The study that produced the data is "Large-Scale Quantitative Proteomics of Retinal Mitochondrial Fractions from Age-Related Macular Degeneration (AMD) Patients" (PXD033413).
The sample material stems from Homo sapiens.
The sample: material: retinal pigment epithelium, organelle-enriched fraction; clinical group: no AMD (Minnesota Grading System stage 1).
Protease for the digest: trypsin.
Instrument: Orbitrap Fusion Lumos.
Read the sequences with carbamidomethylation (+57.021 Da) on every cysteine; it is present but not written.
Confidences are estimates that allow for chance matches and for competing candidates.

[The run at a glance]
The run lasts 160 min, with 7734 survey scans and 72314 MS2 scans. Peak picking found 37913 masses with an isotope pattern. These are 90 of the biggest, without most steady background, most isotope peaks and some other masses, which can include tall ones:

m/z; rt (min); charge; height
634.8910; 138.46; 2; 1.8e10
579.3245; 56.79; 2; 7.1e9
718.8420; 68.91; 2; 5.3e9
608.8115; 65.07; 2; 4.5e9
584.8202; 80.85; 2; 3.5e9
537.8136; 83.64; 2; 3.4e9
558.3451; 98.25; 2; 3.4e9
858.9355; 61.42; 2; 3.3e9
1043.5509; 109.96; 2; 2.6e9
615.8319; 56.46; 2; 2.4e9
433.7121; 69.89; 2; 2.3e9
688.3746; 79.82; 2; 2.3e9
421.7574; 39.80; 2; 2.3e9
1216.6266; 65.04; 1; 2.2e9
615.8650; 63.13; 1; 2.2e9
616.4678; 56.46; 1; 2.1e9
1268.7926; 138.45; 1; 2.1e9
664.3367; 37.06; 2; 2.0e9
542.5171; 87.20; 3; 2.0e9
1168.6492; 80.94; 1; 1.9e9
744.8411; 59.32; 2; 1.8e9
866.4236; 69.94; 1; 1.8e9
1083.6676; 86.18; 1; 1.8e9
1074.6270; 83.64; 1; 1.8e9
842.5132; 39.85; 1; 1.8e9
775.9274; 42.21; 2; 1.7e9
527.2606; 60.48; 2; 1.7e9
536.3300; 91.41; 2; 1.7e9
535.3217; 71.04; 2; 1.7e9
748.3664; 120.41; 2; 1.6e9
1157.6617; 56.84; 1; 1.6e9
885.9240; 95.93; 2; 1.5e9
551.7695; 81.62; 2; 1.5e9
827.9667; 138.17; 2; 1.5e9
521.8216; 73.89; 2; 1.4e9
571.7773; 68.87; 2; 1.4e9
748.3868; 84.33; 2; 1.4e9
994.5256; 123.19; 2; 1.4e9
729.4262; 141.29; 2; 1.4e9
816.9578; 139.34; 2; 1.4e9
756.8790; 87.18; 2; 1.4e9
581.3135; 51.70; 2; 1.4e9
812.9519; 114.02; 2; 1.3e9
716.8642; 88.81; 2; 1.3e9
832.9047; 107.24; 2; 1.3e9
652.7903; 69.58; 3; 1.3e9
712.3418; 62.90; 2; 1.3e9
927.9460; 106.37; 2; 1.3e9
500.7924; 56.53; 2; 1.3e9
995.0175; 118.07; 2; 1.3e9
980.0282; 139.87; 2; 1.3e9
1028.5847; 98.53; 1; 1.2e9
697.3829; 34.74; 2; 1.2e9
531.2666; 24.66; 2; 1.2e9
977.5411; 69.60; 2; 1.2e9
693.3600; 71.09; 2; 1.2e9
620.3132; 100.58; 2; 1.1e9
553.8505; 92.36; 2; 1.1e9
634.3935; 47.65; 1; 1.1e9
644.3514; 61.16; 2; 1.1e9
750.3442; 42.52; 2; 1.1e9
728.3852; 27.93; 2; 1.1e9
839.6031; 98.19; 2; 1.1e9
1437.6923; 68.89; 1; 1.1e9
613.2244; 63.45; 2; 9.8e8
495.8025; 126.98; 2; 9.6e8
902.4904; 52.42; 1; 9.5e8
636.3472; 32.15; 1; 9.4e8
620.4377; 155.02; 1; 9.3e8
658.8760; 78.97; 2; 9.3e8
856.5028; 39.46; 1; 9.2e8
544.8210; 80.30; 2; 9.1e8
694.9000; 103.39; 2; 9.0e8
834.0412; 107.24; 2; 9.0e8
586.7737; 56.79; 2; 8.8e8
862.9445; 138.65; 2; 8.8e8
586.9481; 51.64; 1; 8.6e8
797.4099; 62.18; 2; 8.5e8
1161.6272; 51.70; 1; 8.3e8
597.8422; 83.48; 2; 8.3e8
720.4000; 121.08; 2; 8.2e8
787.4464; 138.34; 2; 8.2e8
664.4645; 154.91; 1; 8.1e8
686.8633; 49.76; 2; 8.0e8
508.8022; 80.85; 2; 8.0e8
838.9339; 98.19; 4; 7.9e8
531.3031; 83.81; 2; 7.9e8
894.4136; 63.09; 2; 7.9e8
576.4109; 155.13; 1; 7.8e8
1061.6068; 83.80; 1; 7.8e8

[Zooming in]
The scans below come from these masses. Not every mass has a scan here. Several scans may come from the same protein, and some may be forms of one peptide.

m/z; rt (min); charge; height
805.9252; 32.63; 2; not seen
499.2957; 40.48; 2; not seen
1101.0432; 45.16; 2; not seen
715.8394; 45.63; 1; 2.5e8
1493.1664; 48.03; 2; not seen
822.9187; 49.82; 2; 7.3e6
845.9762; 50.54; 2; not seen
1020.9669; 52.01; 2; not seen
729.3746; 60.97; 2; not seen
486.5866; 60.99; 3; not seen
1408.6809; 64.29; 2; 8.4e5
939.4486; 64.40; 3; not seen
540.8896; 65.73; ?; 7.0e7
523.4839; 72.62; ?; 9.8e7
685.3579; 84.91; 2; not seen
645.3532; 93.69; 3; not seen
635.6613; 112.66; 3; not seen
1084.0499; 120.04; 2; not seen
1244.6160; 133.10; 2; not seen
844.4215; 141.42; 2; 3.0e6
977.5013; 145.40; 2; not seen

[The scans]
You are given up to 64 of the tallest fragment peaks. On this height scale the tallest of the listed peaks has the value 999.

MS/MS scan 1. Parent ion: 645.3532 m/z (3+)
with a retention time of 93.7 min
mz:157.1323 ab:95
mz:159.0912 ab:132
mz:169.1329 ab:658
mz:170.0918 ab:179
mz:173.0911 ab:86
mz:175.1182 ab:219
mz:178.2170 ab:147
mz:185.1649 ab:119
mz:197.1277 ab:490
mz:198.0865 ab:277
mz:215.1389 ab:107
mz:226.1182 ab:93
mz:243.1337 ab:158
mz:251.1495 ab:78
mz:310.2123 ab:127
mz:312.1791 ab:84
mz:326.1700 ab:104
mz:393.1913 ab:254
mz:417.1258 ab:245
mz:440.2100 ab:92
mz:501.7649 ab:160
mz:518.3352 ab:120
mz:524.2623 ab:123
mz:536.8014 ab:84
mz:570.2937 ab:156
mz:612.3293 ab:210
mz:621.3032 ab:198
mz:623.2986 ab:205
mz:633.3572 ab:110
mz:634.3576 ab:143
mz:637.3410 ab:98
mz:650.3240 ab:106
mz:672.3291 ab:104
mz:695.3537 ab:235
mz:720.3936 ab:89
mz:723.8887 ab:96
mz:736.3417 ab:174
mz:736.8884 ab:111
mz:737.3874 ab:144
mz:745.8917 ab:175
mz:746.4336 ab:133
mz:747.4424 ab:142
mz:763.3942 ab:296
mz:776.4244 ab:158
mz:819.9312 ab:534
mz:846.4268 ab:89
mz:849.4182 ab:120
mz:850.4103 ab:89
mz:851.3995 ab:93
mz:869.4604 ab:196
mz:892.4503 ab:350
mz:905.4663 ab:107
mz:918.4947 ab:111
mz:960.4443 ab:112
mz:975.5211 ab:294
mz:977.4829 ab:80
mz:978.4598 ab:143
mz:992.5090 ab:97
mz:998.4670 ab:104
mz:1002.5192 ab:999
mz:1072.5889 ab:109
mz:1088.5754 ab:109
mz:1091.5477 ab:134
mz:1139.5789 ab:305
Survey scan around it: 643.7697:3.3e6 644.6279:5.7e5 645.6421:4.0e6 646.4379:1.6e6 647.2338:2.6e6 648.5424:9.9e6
Peak identities: 159.0912 [imm W]; 169.1329 [a2]; 175.1182 [y1]; 197.1277 [b2]; 310.2123 [int PVL]; 501.7649 [y9^2+]; 524.2623 [int SWIH]; 570.2937 [y10^2+]; 612.3293 [y16^3+]; 763.3942 [y13^2+]; 776.4244 [y7]; 819.9312 [y14^2+]; 869.4604 [y15^2+]; 905.4663 [y8]; 1002.5192 [y9]; 1139.5789 [y10]
Leading candidate: VPVLSWIHPESQATITR, probability 99%
Protein: Phosphatidylinositol-3-phosphate phosphatase MTMR1 (MTMR1, Q13613)

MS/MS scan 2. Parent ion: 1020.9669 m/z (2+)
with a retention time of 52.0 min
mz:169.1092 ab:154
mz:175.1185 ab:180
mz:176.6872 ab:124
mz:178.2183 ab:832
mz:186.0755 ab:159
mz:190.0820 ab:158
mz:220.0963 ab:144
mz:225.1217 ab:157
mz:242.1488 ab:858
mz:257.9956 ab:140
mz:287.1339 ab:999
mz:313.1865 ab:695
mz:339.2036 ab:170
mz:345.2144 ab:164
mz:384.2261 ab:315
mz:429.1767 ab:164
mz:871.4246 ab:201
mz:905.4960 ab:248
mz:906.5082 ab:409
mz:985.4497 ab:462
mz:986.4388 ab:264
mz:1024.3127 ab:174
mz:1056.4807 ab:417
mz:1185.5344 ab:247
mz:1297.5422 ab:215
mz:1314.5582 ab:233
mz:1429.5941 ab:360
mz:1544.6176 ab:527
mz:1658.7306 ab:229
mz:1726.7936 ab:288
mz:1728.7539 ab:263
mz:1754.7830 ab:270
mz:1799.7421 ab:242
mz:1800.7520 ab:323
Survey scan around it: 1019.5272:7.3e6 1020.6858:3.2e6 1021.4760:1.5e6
Peak identities: 190.0820 [y2]; 225.1217 [b2-NH3]; 242.1488 [b2]; 287.1339 [y3]; 313.1865 [b3]; 384.2261 [b4]; 429.1767 [int PAME]; 871.4246 [y8]; 985.4497 [b9]; 1056.4807 [b10]; 1185.5344 [y12]; 1297.5422 [y13-NH3]; 1314.5582 [y13]; 1429.5941 [y14]; 1544.6176 [y15]; 1726.7936 [a17]; 1728.7539 [y17]; 1754.7830 [b17]
Leading candidate: LQAALDDEEAGGRPAMEPGN, probability 99%
Protein: Heterogeneous nuclear ribonucleoprotein U (HNRNPU, Q00839)

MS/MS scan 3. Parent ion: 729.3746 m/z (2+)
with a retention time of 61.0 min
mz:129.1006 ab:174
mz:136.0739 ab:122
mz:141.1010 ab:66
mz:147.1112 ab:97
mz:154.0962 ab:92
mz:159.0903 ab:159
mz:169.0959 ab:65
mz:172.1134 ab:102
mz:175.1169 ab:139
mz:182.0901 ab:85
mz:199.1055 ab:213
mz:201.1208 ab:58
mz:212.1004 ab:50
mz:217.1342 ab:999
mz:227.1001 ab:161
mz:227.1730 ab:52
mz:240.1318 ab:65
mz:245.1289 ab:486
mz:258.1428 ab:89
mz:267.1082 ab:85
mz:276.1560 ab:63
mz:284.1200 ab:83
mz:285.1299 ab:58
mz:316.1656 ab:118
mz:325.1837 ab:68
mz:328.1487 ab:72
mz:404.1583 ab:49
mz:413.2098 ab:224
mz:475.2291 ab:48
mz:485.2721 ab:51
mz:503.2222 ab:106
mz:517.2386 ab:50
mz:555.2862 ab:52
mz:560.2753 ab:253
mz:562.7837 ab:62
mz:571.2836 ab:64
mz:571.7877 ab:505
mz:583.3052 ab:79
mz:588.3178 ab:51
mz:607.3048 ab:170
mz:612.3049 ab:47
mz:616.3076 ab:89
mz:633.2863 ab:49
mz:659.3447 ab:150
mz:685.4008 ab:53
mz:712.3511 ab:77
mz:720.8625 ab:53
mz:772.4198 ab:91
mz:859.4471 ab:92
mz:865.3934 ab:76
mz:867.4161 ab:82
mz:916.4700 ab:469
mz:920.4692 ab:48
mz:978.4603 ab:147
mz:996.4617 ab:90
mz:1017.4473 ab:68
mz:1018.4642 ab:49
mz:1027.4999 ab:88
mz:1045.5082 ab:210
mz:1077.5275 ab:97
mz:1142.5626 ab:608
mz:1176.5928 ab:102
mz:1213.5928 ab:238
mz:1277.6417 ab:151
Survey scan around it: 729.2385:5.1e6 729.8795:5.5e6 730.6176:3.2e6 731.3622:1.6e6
Peak identities: 129.1006 [y1-H2O]; 141.1010 [int AP-CO]; 147.1112 [y1]; 169.0959 [int AP]; 199.1055 [int PE-CO]; 201.1208 [int SL]; 217.1342 [a2]; 227.1001 [int PE]; 245.1289 [b2]; 258.1428 [y2-H2O]; 267.1082 [int HE]; 276.1560 [y2]; 284.1200 [int PEG]; 285.1299 [int FH]; 316.1656 [b3]; 413.2098 [y3]; 560.2753 [y4]; 562.7837 [y10-H2O^2+]; 571.7877 [y10^2+]; 583.3052 [int PEGSLV]; 607.3048 [y11^2+]; 659.3447 [y5]; 720.8625 [precursor-NH3^2+]; 772.4198 [y6]; 859.4471 [y7]; 916.4700 [y8]; 1142.5626 [y10]; 1213.5928 [y11]
Leading candidate: MIAPEGSLVFHEK, probability 99%
Protein: Phosphatidylinositol transfer protein beta isoform (PITPNB, P48739)

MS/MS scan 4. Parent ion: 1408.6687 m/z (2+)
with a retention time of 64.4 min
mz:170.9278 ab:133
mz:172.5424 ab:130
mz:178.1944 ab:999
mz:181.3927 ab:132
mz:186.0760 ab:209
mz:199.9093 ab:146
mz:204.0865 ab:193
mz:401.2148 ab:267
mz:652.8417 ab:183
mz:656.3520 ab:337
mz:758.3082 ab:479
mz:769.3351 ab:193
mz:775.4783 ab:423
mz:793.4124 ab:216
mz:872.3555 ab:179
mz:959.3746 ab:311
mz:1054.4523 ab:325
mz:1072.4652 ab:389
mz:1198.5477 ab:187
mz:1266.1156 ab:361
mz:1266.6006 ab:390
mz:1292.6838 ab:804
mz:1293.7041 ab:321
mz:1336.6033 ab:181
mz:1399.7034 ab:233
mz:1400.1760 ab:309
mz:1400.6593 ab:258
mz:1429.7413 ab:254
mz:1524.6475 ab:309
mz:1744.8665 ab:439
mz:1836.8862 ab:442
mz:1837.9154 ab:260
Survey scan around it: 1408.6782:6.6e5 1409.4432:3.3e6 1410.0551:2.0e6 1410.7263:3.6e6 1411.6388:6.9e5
Peak identities: 656.3520 [y6]; 758.3082 [b7]; 793.4124 [y7]; 872.3555 [b8]; 959.3746 [b9]; 1054.4523 [b10-H2O]; 1072.4652 [b10]; 1292.6838 [y12]; 1429.7413 [y13]; 1524.6475 [b14]; 1744.8665 [y16]
Leading candidate: LGDHGYDNSLPSMHPFLAAHGPAFHK, probability 90%
Protein: Bis(5'-adenosyl)-triphosphatase ENPP4 (ENPP4, Q9Y6X5)

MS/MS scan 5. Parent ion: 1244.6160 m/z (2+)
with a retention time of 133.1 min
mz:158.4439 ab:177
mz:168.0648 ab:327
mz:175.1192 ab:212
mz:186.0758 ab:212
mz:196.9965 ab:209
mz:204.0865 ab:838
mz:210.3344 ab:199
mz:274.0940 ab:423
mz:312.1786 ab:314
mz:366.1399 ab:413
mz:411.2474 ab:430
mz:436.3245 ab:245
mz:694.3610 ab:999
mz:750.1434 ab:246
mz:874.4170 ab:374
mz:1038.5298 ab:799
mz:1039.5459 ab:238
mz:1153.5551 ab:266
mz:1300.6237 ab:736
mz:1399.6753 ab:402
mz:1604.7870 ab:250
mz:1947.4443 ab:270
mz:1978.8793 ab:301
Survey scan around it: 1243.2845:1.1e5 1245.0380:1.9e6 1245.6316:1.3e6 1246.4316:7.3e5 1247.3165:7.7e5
Peak identities: 175.1192 [y1]; 312.1786 [y2]; 411.2474 [y3]; 694.3610 [y6]; 1038.5298 [y10]; 1153.5551 [y11]; 1300.6237 [y12]; 1399.6753 [y13]
Leading candidate: LALNVMADNFVFDGSSLPADVHR, probability 90%
Protein: Lipid scramblase CLPTM1L (CLPTM1L, Q96KA5)

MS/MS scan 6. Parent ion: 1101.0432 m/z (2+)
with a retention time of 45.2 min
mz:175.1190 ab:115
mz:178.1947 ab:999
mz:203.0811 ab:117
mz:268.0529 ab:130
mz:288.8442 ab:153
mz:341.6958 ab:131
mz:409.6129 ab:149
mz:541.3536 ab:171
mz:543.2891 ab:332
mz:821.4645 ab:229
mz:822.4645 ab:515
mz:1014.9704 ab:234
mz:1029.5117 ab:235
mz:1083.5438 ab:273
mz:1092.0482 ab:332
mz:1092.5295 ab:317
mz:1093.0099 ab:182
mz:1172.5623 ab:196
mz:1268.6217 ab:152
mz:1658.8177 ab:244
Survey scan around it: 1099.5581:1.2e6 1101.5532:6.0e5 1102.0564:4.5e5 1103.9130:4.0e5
Peak identities: 175.1190 [y1]; 543.2891 [y5]; 1029.5117 [b9]; 1092.0482 [precursor-H2O^2+]; 1092.5295 [precursor-NH3^2+]; 1172.5623 [y10]; 1658.8177 [b14]
Leading candidate: LVSSLREEDEYSIHPPSSR, probability 60%
Protein: Peroxisome assembly protein 12 (PEX12, O00623), if the peptide is right

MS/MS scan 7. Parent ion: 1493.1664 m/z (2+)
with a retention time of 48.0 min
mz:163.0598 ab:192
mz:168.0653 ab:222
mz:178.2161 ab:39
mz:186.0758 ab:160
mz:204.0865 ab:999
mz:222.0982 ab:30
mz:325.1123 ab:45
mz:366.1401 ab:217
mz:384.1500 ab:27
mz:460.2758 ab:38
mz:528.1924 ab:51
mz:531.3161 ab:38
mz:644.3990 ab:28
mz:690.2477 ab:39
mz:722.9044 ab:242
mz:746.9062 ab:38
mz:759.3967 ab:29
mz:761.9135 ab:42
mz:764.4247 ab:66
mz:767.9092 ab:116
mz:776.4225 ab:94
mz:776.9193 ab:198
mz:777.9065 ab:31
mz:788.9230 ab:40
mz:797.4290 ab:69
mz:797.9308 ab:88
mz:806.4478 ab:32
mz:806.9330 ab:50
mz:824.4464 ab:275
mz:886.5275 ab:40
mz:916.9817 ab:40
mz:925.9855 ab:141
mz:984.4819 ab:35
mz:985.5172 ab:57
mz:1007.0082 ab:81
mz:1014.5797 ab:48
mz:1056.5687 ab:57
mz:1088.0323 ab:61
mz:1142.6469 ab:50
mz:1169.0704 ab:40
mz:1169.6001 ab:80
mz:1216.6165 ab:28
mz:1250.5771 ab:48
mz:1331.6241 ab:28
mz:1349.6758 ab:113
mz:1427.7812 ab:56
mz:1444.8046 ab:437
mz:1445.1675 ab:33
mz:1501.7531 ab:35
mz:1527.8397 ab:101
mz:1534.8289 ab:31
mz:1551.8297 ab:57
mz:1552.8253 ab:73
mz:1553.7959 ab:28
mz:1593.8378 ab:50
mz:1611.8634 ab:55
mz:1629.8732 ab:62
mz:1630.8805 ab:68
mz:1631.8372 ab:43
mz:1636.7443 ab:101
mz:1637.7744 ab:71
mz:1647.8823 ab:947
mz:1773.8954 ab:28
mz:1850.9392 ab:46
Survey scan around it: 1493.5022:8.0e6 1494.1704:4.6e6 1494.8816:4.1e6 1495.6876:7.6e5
Peak identities: 168.0653 [HexNAc-2H2O oxonium]; 186.0758 [HexNAc-H2O oxonium]; 204.0865 [HexNAc oxonium]; 366.1401 [HexHexNAc oxonium]; 460.2758 [y4]; 528.1924 [Hex2HexNAc oxonium]; 531.3161 [y5]; 644.3990 [y6]; 722.9044 [Y0^2+]; 824.4464 [Y1^2+]; 886.5275 [y8]; 925.9855 [Y2^2+]; 985.5172 [b9]; 1007.0082 [Y3^2+]; 1014.5797 [y9]; 1056.5687 [b10]; 1088.0323 [Y4^2+]; 1169.0704 [Y5^2+]; 1444.8046 [Y0]; 1647.8823 [Y1]; 1850.9392 [Y2]
Leading candidate: N[Glycan:HexNAc2Hex7]STKQEILAALEK, probability 90%
Protein: Prosaposin (PSAP, P07602)

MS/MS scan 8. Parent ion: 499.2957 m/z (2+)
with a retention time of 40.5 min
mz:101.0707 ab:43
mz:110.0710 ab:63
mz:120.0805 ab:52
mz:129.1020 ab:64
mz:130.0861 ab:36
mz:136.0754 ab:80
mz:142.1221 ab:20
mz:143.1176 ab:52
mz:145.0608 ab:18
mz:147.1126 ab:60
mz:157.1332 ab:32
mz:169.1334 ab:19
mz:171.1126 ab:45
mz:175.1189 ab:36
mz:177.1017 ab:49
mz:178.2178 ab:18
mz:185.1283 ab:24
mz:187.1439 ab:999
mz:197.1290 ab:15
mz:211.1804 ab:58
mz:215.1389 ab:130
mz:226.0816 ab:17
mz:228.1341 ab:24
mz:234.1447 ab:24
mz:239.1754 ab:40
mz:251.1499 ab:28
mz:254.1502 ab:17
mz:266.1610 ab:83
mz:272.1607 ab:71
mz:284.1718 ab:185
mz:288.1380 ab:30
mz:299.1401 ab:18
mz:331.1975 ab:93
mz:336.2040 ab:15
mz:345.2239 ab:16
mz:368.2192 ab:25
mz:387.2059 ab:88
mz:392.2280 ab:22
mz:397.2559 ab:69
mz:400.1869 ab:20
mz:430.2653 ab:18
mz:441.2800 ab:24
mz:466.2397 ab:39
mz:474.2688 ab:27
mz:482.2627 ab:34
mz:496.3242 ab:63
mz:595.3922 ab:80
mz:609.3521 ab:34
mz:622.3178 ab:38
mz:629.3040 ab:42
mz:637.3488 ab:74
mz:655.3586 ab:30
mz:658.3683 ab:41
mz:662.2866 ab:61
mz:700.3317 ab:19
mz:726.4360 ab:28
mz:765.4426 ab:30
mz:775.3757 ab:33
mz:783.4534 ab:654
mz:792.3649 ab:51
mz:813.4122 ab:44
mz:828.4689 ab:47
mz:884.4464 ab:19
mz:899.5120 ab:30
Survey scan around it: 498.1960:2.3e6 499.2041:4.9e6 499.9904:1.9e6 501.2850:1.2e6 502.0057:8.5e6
Peak identities: 110.0710 [imm H]; 129.1020 [y1-H2O]; 130.0861 [y1-NH3]; 143.1176 [int IG-CO]; 147.1126 [y1]; 171.1126 [int IG]; 187.1439 [a2]; 197.1290 [b2-H2O]; 215.1389 [b2]; 251.1499 [int IH]; 254.1502 [b3-H2O]; 266.1610 [y2-H2O]; 272.1607 [b3]; 284.1718 [y2]; 288.1380 [int GMV]; 387.2059 [int GMVV]; 392.2280 [y7^2+]; 397.2559 [y3]; 496.3242 [y4]; 595.3922 [y5]; 726.4360 [y6]; 783.4534 [y7]
Leading candidate: TIGMVVIHK, probability 99%
Protein: N(4)-(beta-N-acetylglucosaminyl)-L-asparaginase (AGA, P20933)

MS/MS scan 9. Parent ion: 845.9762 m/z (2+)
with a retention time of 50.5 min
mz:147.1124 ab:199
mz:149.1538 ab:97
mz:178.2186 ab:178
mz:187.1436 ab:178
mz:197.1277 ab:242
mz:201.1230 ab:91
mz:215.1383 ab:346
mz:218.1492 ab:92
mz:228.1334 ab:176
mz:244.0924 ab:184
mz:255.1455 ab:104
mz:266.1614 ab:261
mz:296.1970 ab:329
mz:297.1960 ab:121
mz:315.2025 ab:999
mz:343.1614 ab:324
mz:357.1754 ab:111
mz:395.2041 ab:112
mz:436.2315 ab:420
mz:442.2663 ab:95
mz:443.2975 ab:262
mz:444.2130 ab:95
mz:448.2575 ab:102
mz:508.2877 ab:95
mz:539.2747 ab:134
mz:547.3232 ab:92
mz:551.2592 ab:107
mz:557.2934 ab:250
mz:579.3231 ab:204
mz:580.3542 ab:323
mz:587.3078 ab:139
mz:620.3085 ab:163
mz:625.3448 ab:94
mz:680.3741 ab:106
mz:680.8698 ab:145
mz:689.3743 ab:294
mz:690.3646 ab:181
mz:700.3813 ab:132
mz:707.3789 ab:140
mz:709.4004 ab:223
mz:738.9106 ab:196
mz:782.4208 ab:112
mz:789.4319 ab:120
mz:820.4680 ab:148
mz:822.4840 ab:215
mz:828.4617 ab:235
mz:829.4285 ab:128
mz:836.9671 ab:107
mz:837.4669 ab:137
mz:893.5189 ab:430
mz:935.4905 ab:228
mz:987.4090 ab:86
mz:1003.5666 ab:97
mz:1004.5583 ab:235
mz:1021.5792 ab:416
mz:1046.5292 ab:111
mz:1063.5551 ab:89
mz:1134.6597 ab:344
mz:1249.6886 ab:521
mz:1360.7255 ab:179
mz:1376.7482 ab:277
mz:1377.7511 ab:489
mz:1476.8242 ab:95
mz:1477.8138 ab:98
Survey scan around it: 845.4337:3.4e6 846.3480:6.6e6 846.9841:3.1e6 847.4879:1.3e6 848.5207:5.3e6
Peak identities: 147.1124 [y1]; 187.1436 [a2]; 197.1277 [b2-H2O]; 201.1230 [y2-NH3]; 215.1383 [b2]; 218.1492 [y2]; 228.1334 [int VQ]; 244.0924 [int QD]; 266.1614 [int HK]; 296.1970 [b3-H2O]; 315.2025 [y3]; 343.1614 [int VQD]; 357.1754 [int QDI]; 395.2041 [int EHK]; 442.2663 [b4]; 443.2975 [y4]; 508.2877 [int LEHK]; 539.2747 [b5-H2O]; 557.2934 [b5]; 580.3542 [y5]; 625.3448 [y11^2+]; 680.3741 [b12-NH3^2+]; 680.8698 [y12-NH3^2+]; 689.3743 [y12^2+]; 709.4004 [y6]; 738.9106 [y13^2+]; 789.4319 [y14^2+]; 822.4840 [y7]; 836.9671 [precursor-H2O^2+]; 837.4669 [precursor-NH3^2+]; 893.5189 [y8]; 1003.5666 [y9-H2O]; 1004.5583 [y9-NH3]; 1021.5792 [y9]; 1134.6597 [y10]; 1249.6886 [y11]; 1360.7255 [y12-NH3]; 1376.7482 [b12]; 1377.7511 [y12]; 1476.8242 [y13]
Leading candidate: LTVQDIQALEHKPAK, probability 99%
Protein: Peroxisome assembly protein 12 (PEX12, O00623)

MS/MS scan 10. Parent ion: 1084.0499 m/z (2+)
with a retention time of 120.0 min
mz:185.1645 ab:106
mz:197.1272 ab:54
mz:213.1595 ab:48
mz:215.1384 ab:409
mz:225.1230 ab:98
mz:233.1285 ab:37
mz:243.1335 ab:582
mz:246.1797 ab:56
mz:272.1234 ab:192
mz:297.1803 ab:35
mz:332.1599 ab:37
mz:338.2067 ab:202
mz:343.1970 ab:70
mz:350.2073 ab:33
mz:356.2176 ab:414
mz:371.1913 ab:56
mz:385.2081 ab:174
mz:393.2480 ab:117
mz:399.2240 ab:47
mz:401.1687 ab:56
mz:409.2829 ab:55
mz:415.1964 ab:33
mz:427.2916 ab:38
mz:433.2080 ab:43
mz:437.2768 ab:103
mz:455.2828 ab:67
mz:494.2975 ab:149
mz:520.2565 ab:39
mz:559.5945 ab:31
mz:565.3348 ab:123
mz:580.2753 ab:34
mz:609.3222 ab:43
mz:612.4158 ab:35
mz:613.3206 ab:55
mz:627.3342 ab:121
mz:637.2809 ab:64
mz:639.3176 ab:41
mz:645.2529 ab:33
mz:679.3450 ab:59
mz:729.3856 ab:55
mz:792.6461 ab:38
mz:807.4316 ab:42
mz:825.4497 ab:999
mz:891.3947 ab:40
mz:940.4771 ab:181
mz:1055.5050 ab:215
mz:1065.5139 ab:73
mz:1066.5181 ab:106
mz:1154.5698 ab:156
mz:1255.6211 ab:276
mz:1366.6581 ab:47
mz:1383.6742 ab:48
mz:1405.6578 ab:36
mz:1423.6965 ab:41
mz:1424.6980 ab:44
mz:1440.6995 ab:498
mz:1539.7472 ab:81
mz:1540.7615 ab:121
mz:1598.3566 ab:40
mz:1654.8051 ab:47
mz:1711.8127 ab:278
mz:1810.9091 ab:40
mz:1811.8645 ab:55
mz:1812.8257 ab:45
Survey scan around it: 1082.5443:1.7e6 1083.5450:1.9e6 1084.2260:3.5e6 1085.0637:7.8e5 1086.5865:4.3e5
Peak identities: nothing assigned
Leading candidate: no peptide assigned
Seems to contain ions of: EILVGDVGQTVDDPYATFVK (2+), giving 243.1335 [b2]; 246.1797 [y2]; 356.2176 [b3]; 393.2480 [y3]; 455.2828 [b4]; 494.2975 [y4]; 565.3348 [y5]; 627.3342 [b6]; 825.4497 [y7]; 940.4771 [y8]; 1055.5050 [y9]; 1154.5698 [y10]; 1255.6211 [y11]; 1383.6742 [y12]; 1440.6995 [y13]; 1654.8051 [y15]; 1711.8127 [y16]

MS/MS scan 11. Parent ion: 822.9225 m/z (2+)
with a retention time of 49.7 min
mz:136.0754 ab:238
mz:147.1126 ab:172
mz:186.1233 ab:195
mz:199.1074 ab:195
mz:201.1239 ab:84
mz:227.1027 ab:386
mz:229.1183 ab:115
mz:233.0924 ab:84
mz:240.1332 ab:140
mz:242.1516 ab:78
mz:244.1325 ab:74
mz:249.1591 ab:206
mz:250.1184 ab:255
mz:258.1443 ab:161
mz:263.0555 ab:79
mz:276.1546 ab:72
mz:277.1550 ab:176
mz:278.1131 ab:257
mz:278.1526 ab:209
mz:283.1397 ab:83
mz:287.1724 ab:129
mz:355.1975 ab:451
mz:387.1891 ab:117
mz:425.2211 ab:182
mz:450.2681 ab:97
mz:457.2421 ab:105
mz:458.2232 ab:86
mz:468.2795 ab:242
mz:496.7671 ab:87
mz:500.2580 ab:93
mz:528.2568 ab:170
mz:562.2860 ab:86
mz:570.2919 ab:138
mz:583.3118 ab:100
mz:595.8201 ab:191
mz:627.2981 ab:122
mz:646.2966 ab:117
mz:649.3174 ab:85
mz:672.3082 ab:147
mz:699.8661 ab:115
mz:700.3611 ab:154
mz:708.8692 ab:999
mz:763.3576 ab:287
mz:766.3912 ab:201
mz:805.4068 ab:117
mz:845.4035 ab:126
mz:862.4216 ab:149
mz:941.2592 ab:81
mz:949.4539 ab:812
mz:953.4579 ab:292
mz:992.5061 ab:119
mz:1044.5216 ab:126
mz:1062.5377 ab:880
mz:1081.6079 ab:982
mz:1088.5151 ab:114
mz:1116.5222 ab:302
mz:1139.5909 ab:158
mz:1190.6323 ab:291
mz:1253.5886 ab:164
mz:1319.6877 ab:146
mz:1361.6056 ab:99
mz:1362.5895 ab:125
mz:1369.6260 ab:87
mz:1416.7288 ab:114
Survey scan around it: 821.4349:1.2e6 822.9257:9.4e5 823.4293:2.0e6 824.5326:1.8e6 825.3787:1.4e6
Peak identities: 147.1126 [y1]; 199.1074 [int PE-CO]; 201.1239 [a2]; 227.1027 [int PE]; 229.1183 [b2]; 240.1332 [int EK-H2O]; 258.1443 [int EK]; 278.1526 [y2]; 355.1975 [int PEK]; 425.2211 [y3]; 468.2795 [int PEKL]; 562.2860 [y4]; 583.3118 [b5]; 595.8201 [y10^2+]; 649.3174 [y5]; 699.8661 [y12-H2O^2+]; 700.3611 [y12-NH3^2+]; 708.8692 [y12^2+]; 763.3576 [y6]; 845.4035 [y7-NH3]; 862.4216 [y7]; 949.4539 [y8]; 1044.5216 [y9-H2O]; 1062.5377 [y9]; 1190.6323 [y10]; 1319.6877 [y11]; 1416.7288 [y12]
Leading candidate: IDPEKLSVNSHFMK, probability 99%
Protein: Acyl carrier protein, mitochondrial (NDUFAB1, O14561)

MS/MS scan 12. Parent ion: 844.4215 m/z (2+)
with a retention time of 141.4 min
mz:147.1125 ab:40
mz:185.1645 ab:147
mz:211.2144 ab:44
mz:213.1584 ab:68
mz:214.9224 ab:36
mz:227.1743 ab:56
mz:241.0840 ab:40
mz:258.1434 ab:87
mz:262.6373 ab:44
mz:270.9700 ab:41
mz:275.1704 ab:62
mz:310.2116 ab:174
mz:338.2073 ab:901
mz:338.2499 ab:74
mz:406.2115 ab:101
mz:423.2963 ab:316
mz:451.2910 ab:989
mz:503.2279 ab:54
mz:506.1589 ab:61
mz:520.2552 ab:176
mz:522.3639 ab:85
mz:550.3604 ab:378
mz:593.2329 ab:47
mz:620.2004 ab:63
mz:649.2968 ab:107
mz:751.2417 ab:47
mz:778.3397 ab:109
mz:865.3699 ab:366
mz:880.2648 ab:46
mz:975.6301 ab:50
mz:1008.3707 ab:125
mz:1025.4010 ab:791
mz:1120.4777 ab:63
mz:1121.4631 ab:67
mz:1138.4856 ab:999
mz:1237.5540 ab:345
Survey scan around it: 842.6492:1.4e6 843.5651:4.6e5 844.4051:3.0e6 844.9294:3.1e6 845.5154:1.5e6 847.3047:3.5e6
Peak identities: 147.1125 [y1]; 185.1645 [int LV-CO]; 213.1584 [int LV]; 227.1743 [int LI]; 258.1434 [y2-NH3]; 275.1704 [y2]; 310.2116 [a3]; 338.2073 [b3]; 406.2115 [y3]; 423.2963 [a4]; 451.2910 [b4]; 503.2279 [y4-NH3]; 520.2552 [y4]; 522.3639 [a5]; 550.3604 [b5]; 649.2968 [y5]; 778.3397 [y6]; 865.3699 [y7]; 1008.3707 [y8-NH3]; 1025.4010 [y8]; 1120.4777 [y9-H2O]; 1121.4631 [y9-NH3]; 1138.4856 [y9]; 1237.5540 [y10]
Leading candidate: [Gln->pyro-Glu]-QLILVLCSEENMQK, probability 99%
Protein: Leucine-rich PPR motif-containing protein, mitochondrial (LRPPRC, P42704)

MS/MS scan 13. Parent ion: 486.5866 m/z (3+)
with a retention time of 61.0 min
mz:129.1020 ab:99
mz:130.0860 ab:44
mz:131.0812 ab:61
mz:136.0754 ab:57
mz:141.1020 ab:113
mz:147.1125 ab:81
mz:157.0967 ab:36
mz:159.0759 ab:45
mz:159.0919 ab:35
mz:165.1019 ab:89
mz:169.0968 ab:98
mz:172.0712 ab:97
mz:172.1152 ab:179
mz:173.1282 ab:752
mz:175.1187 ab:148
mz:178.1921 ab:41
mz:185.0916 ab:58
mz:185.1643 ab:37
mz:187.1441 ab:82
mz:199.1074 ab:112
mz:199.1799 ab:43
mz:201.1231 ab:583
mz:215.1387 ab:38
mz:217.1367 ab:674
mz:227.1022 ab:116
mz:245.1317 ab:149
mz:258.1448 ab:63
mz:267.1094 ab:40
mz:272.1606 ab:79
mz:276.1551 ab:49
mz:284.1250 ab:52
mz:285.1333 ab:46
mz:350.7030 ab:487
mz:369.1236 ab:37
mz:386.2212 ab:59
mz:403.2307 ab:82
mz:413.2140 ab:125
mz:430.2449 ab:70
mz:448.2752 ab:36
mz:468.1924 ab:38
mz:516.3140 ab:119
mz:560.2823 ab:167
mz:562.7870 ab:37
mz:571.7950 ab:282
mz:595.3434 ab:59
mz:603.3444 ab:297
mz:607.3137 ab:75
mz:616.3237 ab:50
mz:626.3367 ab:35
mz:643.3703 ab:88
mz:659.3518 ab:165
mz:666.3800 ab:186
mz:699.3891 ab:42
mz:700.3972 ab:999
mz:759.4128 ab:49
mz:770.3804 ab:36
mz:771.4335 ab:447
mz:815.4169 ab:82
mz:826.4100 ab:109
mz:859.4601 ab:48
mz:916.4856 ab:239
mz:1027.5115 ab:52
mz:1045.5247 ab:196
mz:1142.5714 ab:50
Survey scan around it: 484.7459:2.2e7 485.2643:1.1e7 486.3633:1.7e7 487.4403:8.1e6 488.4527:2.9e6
The same neutral mass as scan 3, in a different charge state and at about the same time. Shared peaks include scan 3's y2, y4, y5, y7, y8, y10, y10^2+ and y11^2+.
Peak identities: 129.1020 [y1-H2O]; 130.0860 [y1-NH3]; 147.1125 [y1]; 217.1367 [a2]; 245.1317 [b2]; 258.1448 [y2-H2O]; 276.1551 [y2]; 284.1250 [int PEG]; 560.2823 [y4]; 562.7870 [y10-H2O^2+]; 571.7950 [y10^2+]; 607.3137 [y11^2+]; 659.3518 [y5]; 859.4601 [y7]; 916.4856 [y8]; 1045.5247 [b10]; 1142.5714 [y10]
Leading candidate: MIAPEGSLVFHEK, probability 99%
Protein: Phosphatidylinositol transfer protein beta isoform (PITPNB, P48739)

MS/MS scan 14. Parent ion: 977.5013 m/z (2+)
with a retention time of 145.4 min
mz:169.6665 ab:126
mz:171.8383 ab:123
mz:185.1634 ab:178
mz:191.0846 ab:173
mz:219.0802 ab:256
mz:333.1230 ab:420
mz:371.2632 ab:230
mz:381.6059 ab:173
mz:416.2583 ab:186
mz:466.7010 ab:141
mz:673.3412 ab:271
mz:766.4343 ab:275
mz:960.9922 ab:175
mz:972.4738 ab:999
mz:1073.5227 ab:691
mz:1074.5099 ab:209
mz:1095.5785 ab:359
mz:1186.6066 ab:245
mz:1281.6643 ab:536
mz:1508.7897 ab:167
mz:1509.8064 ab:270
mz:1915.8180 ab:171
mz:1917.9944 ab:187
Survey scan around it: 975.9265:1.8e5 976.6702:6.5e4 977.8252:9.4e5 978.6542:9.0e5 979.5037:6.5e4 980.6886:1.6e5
Peak identities: 191.0846 [a2]; 219.0802 [b2]; 333.1230 [b3]; 673.3412 [b6]; 766.4343 [y6]; 1095.5785 [y9]; 1281.6643 [y10]; 1508.7897 [y12]
Leading candidate: SMNINLWSEITELLYK, probability 90%
Protein: Leucine-rich PPR motif-containing protein, mitochondrial (LRPPRC, P42704)

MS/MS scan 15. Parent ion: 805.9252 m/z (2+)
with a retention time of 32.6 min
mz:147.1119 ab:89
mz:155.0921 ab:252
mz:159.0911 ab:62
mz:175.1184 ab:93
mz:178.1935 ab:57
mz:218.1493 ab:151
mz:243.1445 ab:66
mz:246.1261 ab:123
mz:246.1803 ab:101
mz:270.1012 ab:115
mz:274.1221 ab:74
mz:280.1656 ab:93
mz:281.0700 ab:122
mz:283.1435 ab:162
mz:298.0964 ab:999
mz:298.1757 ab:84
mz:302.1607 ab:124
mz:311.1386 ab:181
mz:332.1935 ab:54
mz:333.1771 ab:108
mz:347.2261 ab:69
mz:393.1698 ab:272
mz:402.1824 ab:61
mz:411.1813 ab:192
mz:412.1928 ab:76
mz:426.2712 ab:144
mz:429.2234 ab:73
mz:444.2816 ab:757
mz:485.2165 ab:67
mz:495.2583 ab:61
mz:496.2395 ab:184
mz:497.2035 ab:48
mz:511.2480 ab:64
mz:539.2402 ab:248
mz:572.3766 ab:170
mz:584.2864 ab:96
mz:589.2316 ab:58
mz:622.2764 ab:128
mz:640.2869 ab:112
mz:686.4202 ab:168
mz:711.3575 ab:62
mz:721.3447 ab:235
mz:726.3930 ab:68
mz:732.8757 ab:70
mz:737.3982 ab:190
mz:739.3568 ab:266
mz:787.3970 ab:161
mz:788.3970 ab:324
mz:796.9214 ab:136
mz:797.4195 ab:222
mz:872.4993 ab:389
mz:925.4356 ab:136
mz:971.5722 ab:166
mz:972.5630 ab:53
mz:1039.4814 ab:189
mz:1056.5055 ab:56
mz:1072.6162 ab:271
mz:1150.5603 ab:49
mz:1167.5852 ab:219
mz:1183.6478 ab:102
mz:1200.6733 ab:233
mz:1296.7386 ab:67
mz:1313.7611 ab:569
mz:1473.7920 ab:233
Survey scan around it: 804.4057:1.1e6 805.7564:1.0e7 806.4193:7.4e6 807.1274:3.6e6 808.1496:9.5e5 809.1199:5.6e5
Peak identities: 147.1119 [y1]; 159.0911 [imm W]; 243.1445 [int NK]; 246.1261 [int CL-CO]; 246.1803 [y2]; 270.1012 [a2]; 274.1221 [int CL]; 280.1656 [int PTV-H2O]; 298.0964 [b2]; 298.1757 [int PTV]; 347.2261 [y3]; 393.1698 [b3-H2O]; 402.1824 [int CLQ]; 411.1813 [b3]; 426.2712 [y4-H2O]; 429.2234 [int WNK]; 444.2816 [y4]; 511.2480 [a4]; 539.2402 [b4]; 572.3766 [y5]; 584.2864 [b9^2+]; 622.2764 [b5-H2O]; 640.2869 [b5]; 686.4202 [y6]; 711.3575 [a6]; 721.3447 [b6-H2O]; 732.8757 [b12^2+]; 737.3982 [y12^2+]; 739.3568 [b6]; 796.9214 [precursor-H2O^2+]; 797.4195 [precursor-NH3^2+]; 872.4993 [y7]; 925.4356 [b7]; 971.5722 [y8]; 1039.4814 [b8]; 1072.6162 [y9]; 1183.6478 [y10-NH3]; 1200.6733 [y10]; 1296.7386 [y11-NH3]; 1313.7611 [y11]; 1473.7920 [y12]
Leading candidate: HCLQTVWNKPTVK, probability 99%
Protein: Prosaposin (PSAP, P07602)

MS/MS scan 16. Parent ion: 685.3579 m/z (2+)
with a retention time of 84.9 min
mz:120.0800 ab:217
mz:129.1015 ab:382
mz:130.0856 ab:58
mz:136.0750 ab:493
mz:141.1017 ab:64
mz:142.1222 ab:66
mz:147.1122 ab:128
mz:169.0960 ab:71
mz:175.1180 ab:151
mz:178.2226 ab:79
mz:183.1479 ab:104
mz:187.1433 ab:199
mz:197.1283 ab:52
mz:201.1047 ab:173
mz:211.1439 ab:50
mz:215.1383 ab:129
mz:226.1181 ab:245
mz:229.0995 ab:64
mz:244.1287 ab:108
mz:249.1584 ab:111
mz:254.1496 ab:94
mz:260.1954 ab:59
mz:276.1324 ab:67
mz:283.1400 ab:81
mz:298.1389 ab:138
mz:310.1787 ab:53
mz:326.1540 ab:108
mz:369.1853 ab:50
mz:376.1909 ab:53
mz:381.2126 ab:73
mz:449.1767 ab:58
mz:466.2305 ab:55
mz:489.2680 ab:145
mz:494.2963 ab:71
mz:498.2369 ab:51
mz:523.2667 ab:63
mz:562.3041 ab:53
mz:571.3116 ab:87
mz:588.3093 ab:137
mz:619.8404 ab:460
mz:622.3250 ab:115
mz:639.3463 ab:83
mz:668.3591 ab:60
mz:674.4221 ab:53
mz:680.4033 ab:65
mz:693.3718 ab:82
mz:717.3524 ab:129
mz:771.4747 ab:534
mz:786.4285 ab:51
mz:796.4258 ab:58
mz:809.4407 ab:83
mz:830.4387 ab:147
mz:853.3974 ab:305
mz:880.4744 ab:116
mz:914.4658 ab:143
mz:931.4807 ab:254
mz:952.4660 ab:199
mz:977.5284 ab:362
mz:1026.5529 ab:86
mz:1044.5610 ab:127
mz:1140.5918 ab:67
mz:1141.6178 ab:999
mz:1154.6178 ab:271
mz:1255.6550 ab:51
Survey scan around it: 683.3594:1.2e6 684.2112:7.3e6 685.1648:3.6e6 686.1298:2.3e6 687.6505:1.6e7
Peak identities: 175.1180 [y1]; 201.1047 [a2]; 229.0995 [b2]; 326.1540 [b3]; 562.3041 [y10-H2O^2+]; 571.3116 [y10^2+]; 588.3093 [y5]; 619.8404 [y11^2+]; 717.3524 [y6]; 830.4387 [y7]; 914.4658 [y8-NH3]; 931.4807 [y8]; 1026.5529 [y9-H2O]; 1044.5610 [y9]; 1141.6178 [y10]
Leading candidate: MPPLTLEGIQDR, probability 99%
Protein: Acyl carrier protein, mitochondrial (NDUFAB1, O14561)

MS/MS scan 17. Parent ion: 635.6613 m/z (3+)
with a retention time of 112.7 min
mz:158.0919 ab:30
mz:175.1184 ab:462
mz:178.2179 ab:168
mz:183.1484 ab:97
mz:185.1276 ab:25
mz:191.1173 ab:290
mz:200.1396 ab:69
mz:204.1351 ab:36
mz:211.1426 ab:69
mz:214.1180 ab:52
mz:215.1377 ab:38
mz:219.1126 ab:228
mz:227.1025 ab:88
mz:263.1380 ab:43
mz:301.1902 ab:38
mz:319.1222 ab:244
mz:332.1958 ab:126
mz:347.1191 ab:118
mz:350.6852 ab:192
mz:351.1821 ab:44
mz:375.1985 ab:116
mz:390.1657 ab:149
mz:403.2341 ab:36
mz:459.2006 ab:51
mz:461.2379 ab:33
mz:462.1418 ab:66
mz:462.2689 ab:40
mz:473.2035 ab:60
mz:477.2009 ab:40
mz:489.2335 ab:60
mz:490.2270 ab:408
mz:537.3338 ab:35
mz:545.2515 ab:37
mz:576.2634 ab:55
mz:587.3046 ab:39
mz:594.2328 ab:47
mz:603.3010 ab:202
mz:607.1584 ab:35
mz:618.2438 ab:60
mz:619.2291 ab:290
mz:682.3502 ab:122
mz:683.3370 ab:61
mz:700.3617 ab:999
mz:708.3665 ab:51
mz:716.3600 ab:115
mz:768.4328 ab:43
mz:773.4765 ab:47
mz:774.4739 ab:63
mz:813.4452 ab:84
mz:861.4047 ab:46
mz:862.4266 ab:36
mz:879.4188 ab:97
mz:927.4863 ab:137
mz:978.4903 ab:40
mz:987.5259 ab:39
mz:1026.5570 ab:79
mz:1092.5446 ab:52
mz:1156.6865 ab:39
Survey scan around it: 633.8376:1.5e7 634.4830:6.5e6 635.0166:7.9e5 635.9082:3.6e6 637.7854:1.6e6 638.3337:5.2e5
Peak identities: 183.1484 [int LP-CO]; 185.1276 [int LA]; 191.1173 [a2]; 204.1351 [y2]; 211.1426 [int LP]; 214.1180 [int VN]; 219.1126 [b2]; 227.1025 [int PE]; 263.1380 [int YV]; 332.1958 [b3]; 350.6852 [y7^2+]; 375.1985 [y4]; 390.1657 [int PEY]; 403.2341 [b4]; 473.2035 [y5-NH3]; 477.2009 [int SPEY]; 489.2335 [int PEYV]; 490.2270 [y5]; 603.3010 [y6]; 683.3370 [y7-NH3]; 700.3617 [y7]; 708.3665 [y13^2+]; 716.3600 [b7]; 813.4452 [y8]; 861.4047 [b8-H2O]; 879.4188 [b8]; 927.4863 [y9]; 978.4903 [b9]; 1026.5570 [y10]; 1092.5446 [b10]
Leading candidate: AFLASPEYVNLPIN[Deamidated]GNGK, probability 95%
Protein: Glutathione S-transferase P (GSTP1, P09211)

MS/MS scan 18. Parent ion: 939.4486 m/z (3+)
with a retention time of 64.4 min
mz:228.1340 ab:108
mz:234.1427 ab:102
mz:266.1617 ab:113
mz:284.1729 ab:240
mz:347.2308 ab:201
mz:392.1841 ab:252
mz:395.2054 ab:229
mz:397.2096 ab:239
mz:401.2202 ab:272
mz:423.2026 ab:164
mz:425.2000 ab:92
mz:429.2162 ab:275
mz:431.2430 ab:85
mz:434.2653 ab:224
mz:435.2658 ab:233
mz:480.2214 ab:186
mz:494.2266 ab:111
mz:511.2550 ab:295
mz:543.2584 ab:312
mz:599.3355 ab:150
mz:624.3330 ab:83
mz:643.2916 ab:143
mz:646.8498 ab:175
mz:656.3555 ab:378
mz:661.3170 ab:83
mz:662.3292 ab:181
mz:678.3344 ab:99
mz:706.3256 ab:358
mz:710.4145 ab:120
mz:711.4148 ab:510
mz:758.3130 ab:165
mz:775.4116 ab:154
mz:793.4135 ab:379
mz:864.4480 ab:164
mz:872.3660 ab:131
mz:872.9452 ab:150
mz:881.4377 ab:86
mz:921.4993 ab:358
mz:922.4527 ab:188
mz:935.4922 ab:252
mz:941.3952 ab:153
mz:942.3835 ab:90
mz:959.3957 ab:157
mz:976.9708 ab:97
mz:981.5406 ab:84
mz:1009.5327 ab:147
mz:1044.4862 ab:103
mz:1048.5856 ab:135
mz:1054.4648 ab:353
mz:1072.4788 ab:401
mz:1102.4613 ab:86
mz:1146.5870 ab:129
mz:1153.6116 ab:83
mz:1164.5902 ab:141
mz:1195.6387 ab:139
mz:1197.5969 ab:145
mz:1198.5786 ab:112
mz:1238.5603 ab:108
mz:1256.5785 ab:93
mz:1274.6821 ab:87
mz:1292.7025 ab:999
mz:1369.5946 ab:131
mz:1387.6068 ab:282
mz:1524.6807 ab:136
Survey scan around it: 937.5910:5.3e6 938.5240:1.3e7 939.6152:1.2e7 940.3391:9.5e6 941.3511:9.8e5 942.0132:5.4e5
Same neutral mass as scan 4, at another charge and at about the same time. Recurring here: that scan's b7, b8, b9, b10, b14, y6, y7 and y12.
Peak identities: 266.1617 [y2-H2O]; 284.1729 [y2]; 395.2054 [a4]; 397.2096 [y7^2+]; 423.2026 [b4]; 431.2430 [y3]; 480.2214 [b5]; 599.3355 [y5]; 643.2916 [b6]; 646.8498 [y12^2+]; 656.3555 [y6]; 758.3130 [b7]; 793.4135 [y7]; 864.4480 [y8]; 872.3660 [b8]; 872.9452 [y16^2+]; 935.4922 [y9]; 941.3952 [b9-H2O]; 942.3835 [b9-NH3]; 959.3957 [b9]; 976.9708 [b18^2+]; 1044.4862 [a10]; 1048.5856 [y10]; 1054.4648 [b10-H2O]; 1072.4788 [b10]; 1195.6387 [y11]; 1197.5969 [y22^2+]; 1238.5603 [b12-H2O]; 1256.5785 [b12]; 1292.7025 [y12]; 1369.5946 [b13-H2O]; 1387.6068 [b13]; 1524.6807 [b14]
Leading candidate: LGDHGYDNSLPSMHPFLAAHGPAFHK, probability 99%
Protein: Bis(5'-adenosyl)-triphosphatase ENPP4 (ENPP4, Q9Y6X5)

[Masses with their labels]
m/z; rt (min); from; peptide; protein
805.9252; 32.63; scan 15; HCLQTVWNKPTVK; PSAP
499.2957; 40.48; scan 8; TIGMVVIHK; AGA
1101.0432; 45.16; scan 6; LVSSLREEDEYSIHPPSSR (uncertain); PEX12, if the peptide is right
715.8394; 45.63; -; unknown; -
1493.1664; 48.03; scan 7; N[Glycan:HexNAc2Hex7]STKQEILAALEK; PSAP
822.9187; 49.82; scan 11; IDPEKLSVNSHFMK; NDUFAB1
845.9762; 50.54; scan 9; LTVQDIQALEHKPAK; PEX12
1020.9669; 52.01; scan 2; LQAALDDEEAGGRPAMEPGN; HNRNPU
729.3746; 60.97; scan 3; MIAPEGSLVFHEK; PITPNB
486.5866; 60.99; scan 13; MIAPEGSLVFHEK; PITPNB
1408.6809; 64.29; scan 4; LGDHGYDNSLPSMHPFLAAHGPAFHK; ENPP4
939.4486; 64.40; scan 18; LGDHGYDNSLPSMHPFLAAHGPAFHK; ENPP4
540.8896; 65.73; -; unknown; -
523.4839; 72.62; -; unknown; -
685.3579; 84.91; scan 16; MPPLTLEGIQDR; NDUFAB1
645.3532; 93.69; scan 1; VPVLSWIHPESQATITR; MTMR1
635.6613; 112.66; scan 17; AFLASPEYVNLPIN[Deamidated]GNGK; GSTP1
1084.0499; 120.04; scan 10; unknown; -
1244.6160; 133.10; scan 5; LALNVMADNFVFDGSSLPADVHR; CLPTM1L
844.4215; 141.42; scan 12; [Gln->pyro-Glu]-QLILVLCSEENMQK; LRPPRC
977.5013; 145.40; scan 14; SMNINLWSEITELLYK; LRPPRC

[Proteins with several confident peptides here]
- Scans 7 and 15: 2 peptides of Prosaposin (PSAP, P07602). These scans cover residues 47-59 and 426-438 of its 524 residues.
- Scans 11 and 16: 2 peptides of Acyl carrier protein, mitochondrial (NDUFAB1, O14561). These scans cover residues 71-82 and 93-106 of its 156 residues.
- Scans 12 and 14: 2 peptides of Leucine-rich PPR motif-containing protein, mitochondrial (LRPPRC, P42704). These scans cover residues 551-566 and 684-697 of its 1394 residues.